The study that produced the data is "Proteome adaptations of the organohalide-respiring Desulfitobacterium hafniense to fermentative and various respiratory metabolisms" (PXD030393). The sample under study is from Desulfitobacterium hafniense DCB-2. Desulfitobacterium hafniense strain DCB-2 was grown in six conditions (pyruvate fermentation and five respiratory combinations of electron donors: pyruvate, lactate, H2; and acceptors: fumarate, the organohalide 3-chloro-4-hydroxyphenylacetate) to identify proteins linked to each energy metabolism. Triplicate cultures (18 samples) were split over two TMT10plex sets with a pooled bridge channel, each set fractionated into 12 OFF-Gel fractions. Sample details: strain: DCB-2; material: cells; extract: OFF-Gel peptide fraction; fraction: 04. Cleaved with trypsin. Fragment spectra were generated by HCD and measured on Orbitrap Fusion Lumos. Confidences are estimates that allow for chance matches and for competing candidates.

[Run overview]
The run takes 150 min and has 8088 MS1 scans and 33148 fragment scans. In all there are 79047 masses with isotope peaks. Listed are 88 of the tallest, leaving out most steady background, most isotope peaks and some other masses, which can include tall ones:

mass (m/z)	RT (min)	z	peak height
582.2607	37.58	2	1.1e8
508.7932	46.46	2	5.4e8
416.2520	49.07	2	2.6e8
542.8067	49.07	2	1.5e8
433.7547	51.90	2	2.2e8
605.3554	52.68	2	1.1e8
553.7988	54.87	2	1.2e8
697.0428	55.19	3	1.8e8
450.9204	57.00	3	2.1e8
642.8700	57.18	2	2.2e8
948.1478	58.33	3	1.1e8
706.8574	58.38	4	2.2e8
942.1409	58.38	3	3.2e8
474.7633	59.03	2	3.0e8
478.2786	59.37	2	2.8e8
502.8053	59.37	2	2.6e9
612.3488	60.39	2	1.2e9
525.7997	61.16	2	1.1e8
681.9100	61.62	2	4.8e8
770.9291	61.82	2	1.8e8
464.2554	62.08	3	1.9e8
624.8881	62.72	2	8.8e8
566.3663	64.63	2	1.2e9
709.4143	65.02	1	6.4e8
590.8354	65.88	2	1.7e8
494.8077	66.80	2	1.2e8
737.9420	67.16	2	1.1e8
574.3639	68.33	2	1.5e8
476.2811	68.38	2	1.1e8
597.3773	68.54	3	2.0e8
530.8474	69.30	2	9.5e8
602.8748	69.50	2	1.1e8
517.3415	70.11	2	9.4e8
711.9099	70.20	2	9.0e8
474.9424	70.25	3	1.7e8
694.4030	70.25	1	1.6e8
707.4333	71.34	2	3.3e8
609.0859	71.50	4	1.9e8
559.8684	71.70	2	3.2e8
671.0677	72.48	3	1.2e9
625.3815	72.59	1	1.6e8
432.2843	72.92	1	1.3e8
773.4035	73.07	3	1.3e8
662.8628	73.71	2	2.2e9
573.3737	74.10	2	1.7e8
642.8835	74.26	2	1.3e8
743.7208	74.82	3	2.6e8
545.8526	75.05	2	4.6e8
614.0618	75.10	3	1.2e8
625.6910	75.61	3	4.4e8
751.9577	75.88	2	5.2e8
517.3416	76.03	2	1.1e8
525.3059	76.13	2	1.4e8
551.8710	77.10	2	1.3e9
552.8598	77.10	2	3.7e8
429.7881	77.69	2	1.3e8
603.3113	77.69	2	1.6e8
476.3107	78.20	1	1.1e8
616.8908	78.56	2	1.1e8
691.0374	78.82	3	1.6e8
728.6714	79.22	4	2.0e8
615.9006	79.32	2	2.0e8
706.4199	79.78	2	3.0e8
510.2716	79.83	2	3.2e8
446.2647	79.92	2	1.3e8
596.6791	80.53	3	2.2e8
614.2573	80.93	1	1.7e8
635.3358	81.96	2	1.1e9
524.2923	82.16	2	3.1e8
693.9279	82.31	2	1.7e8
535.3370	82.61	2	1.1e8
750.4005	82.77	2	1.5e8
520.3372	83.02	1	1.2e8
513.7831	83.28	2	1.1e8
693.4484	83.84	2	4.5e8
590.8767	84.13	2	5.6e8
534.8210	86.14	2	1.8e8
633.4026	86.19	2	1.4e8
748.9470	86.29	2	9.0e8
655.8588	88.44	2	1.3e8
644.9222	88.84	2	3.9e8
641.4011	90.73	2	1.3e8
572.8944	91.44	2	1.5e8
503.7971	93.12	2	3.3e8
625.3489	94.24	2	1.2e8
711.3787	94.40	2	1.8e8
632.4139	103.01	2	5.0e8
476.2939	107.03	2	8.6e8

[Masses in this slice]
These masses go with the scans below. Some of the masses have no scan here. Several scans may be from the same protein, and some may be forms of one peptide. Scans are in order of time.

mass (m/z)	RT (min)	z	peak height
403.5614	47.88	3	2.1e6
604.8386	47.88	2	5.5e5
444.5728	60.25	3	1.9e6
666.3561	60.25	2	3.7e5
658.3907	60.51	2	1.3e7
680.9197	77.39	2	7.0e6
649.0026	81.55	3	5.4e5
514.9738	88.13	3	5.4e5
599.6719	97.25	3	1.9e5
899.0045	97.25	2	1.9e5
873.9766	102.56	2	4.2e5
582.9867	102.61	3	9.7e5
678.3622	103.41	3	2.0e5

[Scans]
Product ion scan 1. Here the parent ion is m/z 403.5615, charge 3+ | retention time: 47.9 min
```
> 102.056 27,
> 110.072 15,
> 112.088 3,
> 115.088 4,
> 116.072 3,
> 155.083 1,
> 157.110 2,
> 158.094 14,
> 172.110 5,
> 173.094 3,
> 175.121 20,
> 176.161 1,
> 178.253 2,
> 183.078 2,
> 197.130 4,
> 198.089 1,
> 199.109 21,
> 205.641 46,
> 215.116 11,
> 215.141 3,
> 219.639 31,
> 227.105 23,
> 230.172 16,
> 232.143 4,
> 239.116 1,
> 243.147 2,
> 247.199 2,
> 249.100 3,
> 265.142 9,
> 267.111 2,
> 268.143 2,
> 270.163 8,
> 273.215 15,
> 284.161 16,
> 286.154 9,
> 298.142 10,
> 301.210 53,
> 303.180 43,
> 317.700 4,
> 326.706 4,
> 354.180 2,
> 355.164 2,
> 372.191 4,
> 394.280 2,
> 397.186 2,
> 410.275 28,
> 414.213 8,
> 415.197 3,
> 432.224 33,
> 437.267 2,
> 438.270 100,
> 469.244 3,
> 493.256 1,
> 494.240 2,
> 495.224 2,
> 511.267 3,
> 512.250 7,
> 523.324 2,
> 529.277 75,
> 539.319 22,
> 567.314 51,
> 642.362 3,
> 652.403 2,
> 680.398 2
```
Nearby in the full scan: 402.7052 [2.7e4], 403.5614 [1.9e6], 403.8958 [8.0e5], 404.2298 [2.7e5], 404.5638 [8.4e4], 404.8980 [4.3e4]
Putative peptide: (tmt)-AHEIPEAGR
Chance of being right: 0.99
Source protein: DNA gyrase subunit A (gyrA, B8FXX1)
Marked peaks: 102.056 imm(E), 110.072 imm(H), 112.088 imm(R-NH3), 157.110 y1-H2O, 158.094 y1-NH3, 175.121 y1, 199.109 internal-PE-CO, 215.116 y2-NH3, 219.639 b2(2+), 227.105 internal-PE, 230.172 cleaved tag, 232.143 y2, 239.116 internal-HE-CO, 249.100 internal-HE-H2O, 265.142 y5(2+), 267.111 internal-HE, 273.215 a1, 284.161 b3(2+), 286.154 y3-NH3, 298.142 internal-PEA, 301.210 b1, 303.180 y3, 355.164 internal-PEAG, 410.275 a2, 414.213 y4-H2O, 415.197 y4-NH3, 432.224 y4, 438.270 b2, 511.267 y5-H2O, 512.250 y5-NH3, 529.277 y5, 539.319 a3, 567.314 b3, 642.362 y6, 652.403 a4, 680.398 b4

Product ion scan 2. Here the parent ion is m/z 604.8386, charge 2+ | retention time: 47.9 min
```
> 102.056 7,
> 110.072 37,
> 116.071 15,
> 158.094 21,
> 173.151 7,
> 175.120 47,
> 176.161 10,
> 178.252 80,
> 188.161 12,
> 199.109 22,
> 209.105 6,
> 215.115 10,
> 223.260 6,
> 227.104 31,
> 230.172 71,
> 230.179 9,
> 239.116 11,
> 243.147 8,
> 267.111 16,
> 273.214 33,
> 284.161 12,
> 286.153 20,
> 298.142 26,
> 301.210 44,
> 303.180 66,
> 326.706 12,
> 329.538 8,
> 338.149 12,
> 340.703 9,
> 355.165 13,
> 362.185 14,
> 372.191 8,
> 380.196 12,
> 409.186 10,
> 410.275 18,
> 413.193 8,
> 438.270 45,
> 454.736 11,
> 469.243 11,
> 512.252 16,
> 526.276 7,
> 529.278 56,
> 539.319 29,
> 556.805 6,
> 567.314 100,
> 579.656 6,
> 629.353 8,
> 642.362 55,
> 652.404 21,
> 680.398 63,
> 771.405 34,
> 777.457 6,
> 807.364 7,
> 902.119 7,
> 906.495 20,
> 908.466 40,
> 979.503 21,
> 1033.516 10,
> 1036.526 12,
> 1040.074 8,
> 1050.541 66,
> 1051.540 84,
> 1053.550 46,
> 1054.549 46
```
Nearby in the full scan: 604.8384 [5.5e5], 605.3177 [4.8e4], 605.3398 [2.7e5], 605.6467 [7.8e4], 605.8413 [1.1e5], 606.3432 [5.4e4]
The same neutral mass as scan 1, in a different charge state and at about the same time. The peaks in common include scan 1's b1, b2, b3, b4, y1, y3, y5 and y6.
Putative peptide: (tmt)-AHEIPEAGR
Chance of being right: 0.99
Source protein: DNA gyrase subunit A (gyrA, B8FXX1)
Marked peaks: 102.056 imm(E), 110.072 imm(H), 158.094 y1-NH3, 175.120 y1, 199.109 internal-PE-CO, 215.115 y2-NH3, 227.104 internal-PE, 230.172 cleaved tag, 239.116 internal-HE-CO, 267.111 internal-HE, 273.214 a1, 286.153 y3-NH3, 298.142 internal-PEA, 301.210 b1, 303.180 y3, 340.703 b4(2+), 355.165 internal-PEAG, 362.185 internal-HEI-H2O, 380.196 internal-HEI, 410.275 a2, 438.270 b2, 454.736 y8(2+), 512.252 y5-NH3, 529.278 y5, 539.319 a3, 567.314 b3, 642.362 y6, 652.404 a4, 680.398 b4, 771.405 y7, 777.457 b5, 906.495 b6, 908.466 y8

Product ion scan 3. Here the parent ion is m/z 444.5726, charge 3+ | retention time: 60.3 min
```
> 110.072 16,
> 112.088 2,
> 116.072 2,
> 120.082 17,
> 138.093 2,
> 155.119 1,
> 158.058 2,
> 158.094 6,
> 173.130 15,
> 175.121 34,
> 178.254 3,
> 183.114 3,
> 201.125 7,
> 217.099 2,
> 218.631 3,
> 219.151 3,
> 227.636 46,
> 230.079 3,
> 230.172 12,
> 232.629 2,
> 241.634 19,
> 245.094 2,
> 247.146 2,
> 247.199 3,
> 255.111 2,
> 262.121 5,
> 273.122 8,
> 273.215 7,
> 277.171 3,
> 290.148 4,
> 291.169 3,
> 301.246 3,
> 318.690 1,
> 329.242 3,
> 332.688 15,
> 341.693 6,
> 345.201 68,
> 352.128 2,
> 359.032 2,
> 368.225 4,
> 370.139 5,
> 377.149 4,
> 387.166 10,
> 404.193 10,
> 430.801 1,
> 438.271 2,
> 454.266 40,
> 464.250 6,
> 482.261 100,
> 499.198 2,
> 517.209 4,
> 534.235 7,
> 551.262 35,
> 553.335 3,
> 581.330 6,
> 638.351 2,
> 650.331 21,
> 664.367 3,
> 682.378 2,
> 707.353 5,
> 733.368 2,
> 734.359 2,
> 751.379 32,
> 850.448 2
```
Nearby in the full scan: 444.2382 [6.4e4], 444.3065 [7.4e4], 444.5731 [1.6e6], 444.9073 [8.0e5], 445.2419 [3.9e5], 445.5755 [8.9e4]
Putative peptide: (tmt)-DHVTVFNDR
Chance of being right: 0.99
Source protein: Molybdopterin oxidoreductase (Dhaf_4573, B8FWS6)
Marked peaks: 110.072 imm(H), 112.088 imm(R-NH3), 120.082 imm(F), 158.094 y1-NH3, 173.130 internal-VT-CO, 175.121 y1, 183.114 internal-VT-H2O, 201.125 internal-VT, 219.151 internal-VF-CO, 230.079 internal-ND, 230.172 cleaved tag, 232.629 b2-H2O(2+), 241.634 b2(2+), 247.146 internal-VF, 262.121 internal-FN, 273.122 y2-NH3, 290.148 y2, 291.169 b3(2+), 332.688 b4-H2O(2+), 341.693 b4(2+), 345.201 b1, 377.149 internal-FND, 387.166 y3-NH3, 404.193 y3, 454.266 a2, 464.250 b2-H2O, 482.261 b2, 534.235 y4-NH3, 551.262 y4, 553.335 a3, 581.330 b3, 650.331 y5, 664.367 b4-H2O, 682.378 b4, 733.368 y6-H2O, 734.359 y6-NH3, 751.379 y6, 850.448 y7

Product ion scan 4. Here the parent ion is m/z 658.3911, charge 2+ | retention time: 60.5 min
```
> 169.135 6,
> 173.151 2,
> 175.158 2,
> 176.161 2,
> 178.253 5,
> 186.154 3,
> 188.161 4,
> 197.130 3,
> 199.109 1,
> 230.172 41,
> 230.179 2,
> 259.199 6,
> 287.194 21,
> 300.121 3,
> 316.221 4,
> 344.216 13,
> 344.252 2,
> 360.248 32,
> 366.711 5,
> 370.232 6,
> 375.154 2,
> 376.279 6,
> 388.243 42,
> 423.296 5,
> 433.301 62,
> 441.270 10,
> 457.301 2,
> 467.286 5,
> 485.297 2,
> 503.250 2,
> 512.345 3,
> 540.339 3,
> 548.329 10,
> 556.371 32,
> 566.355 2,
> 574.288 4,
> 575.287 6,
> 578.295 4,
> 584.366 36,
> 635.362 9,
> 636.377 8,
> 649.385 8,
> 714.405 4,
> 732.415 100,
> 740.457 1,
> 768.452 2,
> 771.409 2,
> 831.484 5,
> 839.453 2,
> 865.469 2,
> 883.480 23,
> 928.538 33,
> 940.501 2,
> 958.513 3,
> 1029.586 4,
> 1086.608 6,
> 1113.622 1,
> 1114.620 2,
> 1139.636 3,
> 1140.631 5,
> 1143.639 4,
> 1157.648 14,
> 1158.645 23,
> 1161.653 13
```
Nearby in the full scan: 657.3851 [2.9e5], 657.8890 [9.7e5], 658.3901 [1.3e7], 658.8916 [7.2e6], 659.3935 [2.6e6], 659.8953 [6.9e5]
Putative peptide: (tmt)-GTPVPSDGK(tmt)
Chance of being right: 0.99
Source protein: Uncharacterized protein (Dhaf_3035, B8FZZ7)
Marked peaks: 169.135 internal-PV-CO, 197.130 internal-PV, 199.109 internal-TP, 230.172 cleaved tag, 259.199 a1, 287.194 b1, 300.121 internal-PSD, 360.248 a2, 366.711 y5(2+), 370.232 b2-H2O, 376.279 y1, 388.243 b2, 433.301 y2, 457.301 a3, 467.286 b3-H2O, 485.297 b3, 548.329 y3, 556.371 a4, 566.355 b4-H2O, 584.366 b4, 635.362 y4, 649.385 precursor-H2O(2+), 714.405 y5-H2O, 732.415 y5, 740.457 a6, 768.452 b6, 831.484 y6, 865.469 b7-H2O, 883.480 b7, 928.538 y7, 940.501 b8, 1029.586 y8

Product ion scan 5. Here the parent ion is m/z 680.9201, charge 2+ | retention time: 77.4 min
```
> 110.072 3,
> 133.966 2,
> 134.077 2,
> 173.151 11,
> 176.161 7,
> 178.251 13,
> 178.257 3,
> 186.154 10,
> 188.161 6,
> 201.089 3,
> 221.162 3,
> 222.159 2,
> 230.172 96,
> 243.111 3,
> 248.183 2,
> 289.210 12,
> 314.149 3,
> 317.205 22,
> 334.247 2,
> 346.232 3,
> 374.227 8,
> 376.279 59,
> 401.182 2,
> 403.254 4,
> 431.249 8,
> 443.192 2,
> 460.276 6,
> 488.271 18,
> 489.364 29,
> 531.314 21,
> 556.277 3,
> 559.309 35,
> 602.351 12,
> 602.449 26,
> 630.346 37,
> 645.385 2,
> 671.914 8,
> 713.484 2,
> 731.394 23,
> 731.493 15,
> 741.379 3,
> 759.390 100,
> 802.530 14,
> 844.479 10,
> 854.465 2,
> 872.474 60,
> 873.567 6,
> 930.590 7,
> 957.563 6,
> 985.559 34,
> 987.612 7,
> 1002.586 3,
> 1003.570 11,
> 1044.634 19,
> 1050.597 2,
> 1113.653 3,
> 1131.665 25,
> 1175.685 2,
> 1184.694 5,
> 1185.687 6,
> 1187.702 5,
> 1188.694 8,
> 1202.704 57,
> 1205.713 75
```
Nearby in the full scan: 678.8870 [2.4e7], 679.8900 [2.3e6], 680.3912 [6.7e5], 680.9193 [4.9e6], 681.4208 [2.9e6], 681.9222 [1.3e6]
Putative peptide: none found

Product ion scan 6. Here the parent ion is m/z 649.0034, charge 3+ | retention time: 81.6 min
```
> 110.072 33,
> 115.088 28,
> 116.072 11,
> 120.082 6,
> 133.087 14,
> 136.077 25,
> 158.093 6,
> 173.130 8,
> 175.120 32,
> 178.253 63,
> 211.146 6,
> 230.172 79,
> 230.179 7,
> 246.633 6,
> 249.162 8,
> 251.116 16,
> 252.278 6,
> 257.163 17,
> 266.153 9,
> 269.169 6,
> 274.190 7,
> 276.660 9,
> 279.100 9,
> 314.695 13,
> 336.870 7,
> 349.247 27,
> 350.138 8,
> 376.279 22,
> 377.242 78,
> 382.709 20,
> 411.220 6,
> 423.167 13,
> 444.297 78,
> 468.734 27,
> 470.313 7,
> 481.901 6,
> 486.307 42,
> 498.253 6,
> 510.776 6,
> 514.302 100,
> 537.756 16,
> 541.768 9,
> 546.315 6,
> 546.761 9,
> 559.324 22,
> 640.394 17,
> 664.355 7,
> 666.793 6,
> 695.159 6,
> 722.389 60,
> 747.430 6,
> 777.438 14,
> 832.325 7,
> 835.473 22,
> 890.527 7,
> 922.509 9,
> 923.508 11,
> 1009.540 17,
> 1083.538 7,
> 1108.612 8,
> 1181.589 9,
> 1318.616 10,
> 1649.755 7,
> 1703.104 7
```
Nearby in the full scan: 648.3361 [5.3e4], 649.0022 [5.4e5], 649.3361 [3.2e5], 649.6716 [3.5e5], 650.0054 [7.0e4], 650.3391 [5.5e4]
Putative peptide: (tmt)-FHPH(ox)GDSSIYDAVVR
Chance of being right: 0.40
Next best: (tmt)-FHP(ox)HGDSSIYDAVVR (0.35)
The doubt is over which residue is modified.
Source protein: DNA gyrase subunit A (gyrA, B8FXX1), if the peptide is right
Marked peaks, assuming the first: 110.072 imm(H), 120.082 imm(F), 136.077 imm(Y), 158.093 y1-NH3, 175.120 y1, 230.172 cleaved tag, 251.116 internal-PH(ox), 257.163 y2-NH3, 274.190 y2, 279.100 internal-YD, 349.247 a1, 350.138 internal-YDA, 377.242 b1, 382.709 b4(2+), 411.220 b5(2+), 423.167 internal-PH(ox)GD, 444.297 y4, 468.734 b6(2+), 486.307 a2, 514.302 b2, 546.761 b8-H2O(2+), 559.324 y5, 722.389 y6, 835.473 y7, 922.509 y8, 1009.540 y9, 1181.589 y11

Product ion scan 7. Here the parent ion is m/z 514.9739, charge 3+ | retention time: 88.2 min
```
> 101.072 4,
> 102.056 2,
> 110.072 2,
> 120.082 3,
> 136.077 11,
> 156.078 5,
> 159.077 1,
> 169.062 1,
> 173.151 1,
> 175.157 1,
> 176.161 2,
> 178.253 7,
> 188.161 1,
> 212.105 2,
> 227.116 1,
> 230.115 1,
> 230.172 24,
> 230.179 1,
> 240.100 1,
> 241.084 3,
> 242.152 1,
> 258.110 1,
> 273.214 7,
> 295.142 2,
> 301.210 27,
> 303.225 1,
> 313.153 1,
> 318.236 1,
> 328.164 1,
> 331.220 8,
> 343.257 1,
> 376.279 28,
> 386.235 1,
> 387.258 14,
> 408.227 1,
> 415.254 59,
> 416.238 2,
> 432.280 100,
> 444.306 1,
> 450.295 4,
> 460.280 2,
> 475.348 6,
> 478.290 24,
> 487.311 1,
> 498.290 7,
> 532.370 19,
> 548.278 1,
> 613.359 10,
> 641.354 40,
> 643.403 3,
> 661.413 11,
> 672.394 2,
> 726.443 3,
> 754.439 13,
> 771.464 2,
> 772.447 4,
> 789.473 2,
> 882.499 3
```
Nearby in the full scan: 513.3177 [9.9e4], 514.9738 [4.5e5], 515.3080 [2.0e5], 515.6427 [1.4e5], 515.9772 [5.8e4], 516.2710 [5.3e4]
Putative peptide: (tmt)-QMGRTAHGVK(tmt)
Chance of being right: 0.35
Source protein: DNA gyrase subunit A (gyrA, B8FXX1), if the peptide is right
Marked peaks: 101.072 imm(Q), 110.072 imm(H), 230.172 cleaved tag, 376.279 y1, 475.348 y2, 532.370 y3

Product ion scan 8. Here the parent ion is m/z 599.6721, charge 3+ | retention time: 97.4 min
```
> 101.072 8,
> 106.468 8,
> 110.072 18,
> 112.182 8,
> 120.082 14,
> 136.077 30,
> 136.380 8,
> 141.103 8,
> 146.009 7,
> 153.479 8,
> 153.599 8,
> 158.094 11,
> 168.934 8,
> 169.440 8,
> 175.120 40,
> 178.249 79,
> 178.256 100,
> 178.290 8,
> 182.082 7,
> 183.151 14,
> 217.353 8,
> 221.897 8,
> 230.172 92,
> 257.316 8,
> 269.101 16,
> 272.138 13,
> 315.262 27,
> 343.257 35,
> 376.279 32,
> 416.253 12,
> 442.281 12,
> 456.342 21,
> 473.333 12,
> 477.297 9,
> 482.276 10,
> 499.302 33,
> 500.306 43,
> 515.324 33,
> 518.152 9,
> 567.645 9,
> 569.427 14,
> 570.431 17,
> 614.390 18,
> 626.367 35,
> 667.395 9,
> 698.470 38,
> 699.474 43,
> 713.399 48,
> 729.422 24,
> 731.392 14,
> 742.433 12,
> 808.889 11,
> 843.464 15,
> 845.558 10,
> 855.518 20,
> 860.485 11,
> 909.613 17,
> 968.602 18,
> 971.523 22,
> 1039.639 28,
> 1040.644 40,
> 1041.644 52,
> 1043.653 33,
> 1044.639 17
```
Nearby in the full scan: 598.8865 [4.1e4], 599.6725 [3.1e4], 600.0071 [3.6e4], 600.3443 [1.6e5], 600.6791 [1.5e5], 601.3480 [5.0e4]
Putative peptide: (tmt)-WVVDNQLSPSPLGR
Chance of being right: 0.99
Source protein: S-adenosyl-L-methionine-dependent methyltransferase (Dhaf_1131, B8FZW7)
Marked peaks: 101.072 imm(Q), 158.094 y1-NH3, 175.120 y1, 230.172 cleaved tag, 416.253 b1, 442.281 y4, 515.324 b2, 614.390 b3, 626.367 y6, 713.399 y7, 729.422 b4, 843.464 b5, 971.523 b6

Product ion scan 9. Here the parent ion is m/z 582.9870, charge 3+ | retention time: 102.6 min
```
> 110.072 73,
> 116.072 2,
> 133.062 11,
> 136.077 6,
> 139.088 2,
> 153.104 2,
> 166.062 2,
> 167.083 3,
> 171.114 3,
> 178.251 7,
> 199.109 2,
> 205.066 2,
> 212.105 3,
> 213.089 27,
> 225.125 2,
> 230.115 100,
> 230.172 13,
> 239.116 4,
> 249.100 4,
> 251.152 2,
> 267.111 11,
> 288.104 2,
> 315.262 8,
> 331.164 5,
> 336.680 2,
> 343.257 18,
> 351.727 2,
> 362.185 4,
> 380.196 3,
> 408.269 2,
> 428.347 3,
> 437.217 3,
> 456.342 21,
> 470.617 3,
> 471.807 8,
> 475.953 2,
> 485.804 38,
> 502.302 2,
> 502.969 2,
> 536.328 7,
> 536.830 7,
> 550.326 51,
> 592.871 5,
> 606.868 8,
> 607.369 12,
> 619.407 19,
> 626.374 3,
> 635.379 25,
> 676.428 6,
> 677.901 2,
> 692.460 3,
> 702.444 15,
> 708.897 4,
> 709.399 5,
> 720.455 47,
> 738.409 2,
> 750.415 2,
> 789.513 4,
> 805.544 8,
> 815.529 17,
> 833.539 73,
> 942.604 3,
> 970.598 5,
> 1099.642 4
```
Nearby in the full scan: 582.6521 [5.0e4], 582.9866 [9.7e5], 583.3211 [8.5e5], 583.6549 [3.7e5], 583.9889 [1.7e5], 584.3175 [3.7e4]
Putative peptide: (tmt)-IIYTLHELGM(ox)TPN
Chance of being right: 0.99
Source protein: DNA gyrase subunit A (gyrA, B8FXX1)
Marked peaks: 110.072 imm(H), 133.062 y1, 136.077 imm(Y), 171.114 internal-LG, 199.109 internal-TP, 205.066 internal-GM(ox), 212.105 y2-H2O, 213.089 y2-NH3, 230.115 y2, 230.172 cleaved tag, 239.116 internal-HE-CO, 249.100 internal-HE-H2O, 251.152 internal-LH, 267.111 internal-HE, 315.262 a1, 331.164 y3, 343.257 b1, 362.185 internal-LHE-H2O, 380.196 internal-LHE, 428.347 a2, 437.217 internal-HELG, 456.342 b2, 485.804 b6(2+), 550.326 b7(2+), 606.868 b8(2+), 607.369 b8(2+) 13C, 619.407 b3, 626.374 b9-H2O(2+), 635.379 b9(2+), 692.460 a4, 702.444 b4-H2O, 708.897 b10(2+), 709.399 b10(2+) 13C, 720.455 b4, 750.415 b11-H2O(2+), 805.544 a5, 815.529 b5-H2O, 833.539 b5, 942.604 a6, 970.598 b6, 1099.642 b7

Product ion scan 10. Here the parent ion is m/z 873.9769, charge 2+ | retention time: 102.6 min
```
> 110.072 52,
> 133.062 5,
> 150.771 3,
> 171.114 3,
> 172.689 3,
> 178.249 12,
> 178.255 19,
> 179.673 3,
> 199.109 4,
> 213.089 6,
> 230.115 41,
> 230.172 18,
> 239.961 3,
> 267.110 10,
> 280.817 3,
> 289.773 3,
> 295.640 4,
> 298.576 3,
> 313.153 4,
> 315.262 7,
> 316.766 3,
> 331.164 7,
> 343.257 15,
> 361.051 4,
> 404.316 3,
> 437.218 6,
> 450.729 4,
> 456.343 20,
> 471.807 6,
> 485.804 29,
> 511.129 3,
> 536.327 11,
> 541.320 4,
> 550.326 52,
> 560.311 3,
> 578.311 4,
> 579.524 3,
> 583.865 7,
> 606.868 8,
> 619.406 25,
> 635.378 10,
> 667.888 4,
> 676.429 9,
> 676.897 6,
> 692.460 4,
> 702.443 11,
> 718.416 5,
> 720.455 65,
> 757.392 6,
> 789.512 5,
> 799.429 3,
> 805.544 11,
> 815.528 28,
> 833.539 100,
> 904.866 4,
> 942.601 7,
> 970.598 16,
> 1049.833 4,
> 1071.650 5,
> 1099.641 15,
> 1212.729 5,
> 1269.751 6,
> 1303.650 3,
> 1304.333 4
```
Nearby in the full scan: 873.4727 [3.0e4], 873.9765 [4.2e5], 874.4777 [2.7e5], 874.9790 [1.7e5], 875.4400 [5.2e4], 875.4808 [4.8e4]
Same neutral mass as scan 9, at another charge and at about the same time. The peaks in common include scan 9's b6(2+), b7, b7(2+), b8(2+), b9(2+), y1, y2 and y3.
Putative peptide: (tmt)-IIYTLHELGM(ox)TPN
Chance of being right: 0.99
Source protein: DNA gyrase subunit A (gyrA, B8FXX1)
Marked peaks: 110.072 imm(H), 133.062 y1, 171.114 internal-LG, 199.109 internal-TP, 213.089 y2-NH3, 230.115 y2, 230.172 cleaved tag, 267.110 internal-HE, 313.153 y3-H2O, 315.262 a1, 331.164 y3, 343.257 b1, 437.218 internal-HELG, 456.343 b2, 485.804 b6(2+), 541.320 b7-H2O(2+), 550.326 b7(2+), 606.868 b8(2+), 619.406 b3, 635.378 b9(2+), 692.460 a4, 702.443 b4-H2O, 720.455 b4, 805.544 a5, 815.528 b5-H2O, 833.539 b5, 942.601 a6, 970.598 b6, 1071.650 a7, 1099.641 b7, 1212.729 b8, 1269.751 b9

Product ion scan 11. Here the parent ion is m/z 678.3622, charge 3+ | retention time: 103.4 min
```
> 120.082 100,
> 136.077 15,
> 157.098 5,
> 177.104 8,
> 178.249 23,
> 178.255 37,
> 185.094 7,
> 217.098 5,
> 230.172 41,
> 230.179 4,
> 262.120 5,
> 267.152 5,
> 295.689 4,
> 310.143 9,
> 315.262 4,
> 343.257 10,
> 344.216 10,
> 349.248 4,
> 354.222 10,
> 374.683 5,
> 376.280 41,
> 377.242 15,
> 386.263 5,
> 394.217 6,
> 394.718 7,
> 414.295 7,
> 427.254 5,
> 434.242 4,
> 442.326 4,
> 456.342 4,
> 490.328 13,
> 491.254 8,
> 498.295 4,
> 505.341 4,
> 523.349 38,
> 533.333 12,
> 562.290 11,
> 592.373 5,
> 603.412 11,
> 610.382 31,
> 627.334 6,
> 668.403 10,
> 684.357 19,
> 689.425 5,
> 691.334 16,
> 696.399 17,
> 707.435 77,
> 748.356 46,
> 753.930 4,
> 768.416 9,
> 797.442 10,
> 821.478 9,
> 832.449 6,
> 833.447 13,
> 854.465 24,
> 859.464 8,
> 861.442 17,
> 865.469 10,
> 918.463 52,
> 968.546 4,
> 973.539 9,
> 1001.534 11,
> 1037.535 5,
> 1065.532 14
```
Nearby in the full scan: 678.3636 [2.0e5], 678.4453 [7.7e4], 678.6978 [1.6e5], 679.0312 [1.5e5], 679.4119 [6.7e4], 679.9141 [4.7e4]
Putative peptide: (tmt)-NM(ox)AEGIGFFNPSFK(tmt)
Chance of being right: 0.99
Source protein: S-adenosyl-L-methionine-dependent methyltransferase (Dhaf_1131, B8FZW7)
Marked peaks: 120.082 imm(F), 157.098 internal-PS-CO, 185.094 internal-PS, 230.172 cleaved tag, 262.120 internal-FN, 344.216 b1, 354.222 y4(2+), 376.280 y1, 427.254 b2-CH4SO, 491.254 b2, 498.295 b3-CH4SO, 505.341 y2-H2O, 523.349 y2, 562.290 b3, 592.373 y3-H2O, 610.382 y3, 627.334 b4-CH4SO, 684.357 b5-CH4SO, 689.425 y4-H2O, 691.334 b4, 707.435 y4, 748.356 b5, 797.442 b6-CH4SO, 821.478 y5, 833.447 a6, 854.465 b7-CH4SO, 861.442 b6, 918.463 b7, 968.546 y6, 1001.534 b8-CH4SO, 1037.535 a8, 1065.532 b8

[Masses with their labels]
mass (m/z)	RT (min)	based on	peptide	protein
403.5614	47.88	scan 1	(tmt)-AHEIPEAGR	gyrA
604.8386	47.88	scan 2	(tmt)-AHEIPEAGR	gyrA
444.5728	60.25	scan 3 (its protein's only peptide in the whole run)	(tmt)-DHVTVFNDR	Molybdopterin oxidoreductase (B8FWS6) (rests on one peptide)
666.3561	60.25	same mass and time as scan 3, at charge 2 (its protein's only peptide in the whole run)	(tmt)-DHVTVFNDR	Molybdopterin oxidoreductase (B8FWS6) (rests on one peptide)
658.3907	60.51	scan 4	(tmt)-GTPVPSDGK(tmt)	Uncharacterized protein (B8FZZ7)
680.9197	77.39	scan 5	unknown	-
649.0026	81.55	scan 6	(tmt)-FHPH(ox)GDSSIYDAVVR (only a guess)	gyrA, if the peptide is right
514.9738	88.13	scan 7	(tmt)-QMGRTAHGVK(tmt) (only a guess)	gyrA, if the peptide is right
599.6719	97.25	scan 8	(tmt)-WVVDNQLSPSPLGR	S-adenosyl-L-methionine-dependent methyltransferase (B8FZW7)
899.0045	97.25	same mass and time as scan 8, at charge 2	(tmt)-WVVDNQLSPSPLGR	S-adenosyl-L-methionine-dependent methyltransferase (B8FZW7)
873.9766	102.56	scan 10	(tmt)-IIYTLHELGM(ox)TPN	gyrA
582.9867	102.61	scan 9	(tmt)-IIYTLHELGM(ox)TPN	gyrA
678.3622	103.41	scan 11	(tmt)-NM(ox)AEGIGFFNPSFK(tmt)	S-adenosyl-L-methionine-dependent methyltransferase (B8FZW7)

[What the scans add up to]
- Scans 1, 2, 9 and 10: 2 peptides of DNA gyrase subunit A (gyrA, B8FXX1). These scans cover residues 50-62 and 572-580 of its 828 residues. Scans 6 and 7 may belong here too.
- Scans 8 and 11: 2 peptides of S-adenosyl-L-methionine-dependent methyltransferase (Dhaf_1131, B8FZW7). These scans cover residues 47-60 and 69-82 of its 304 residues.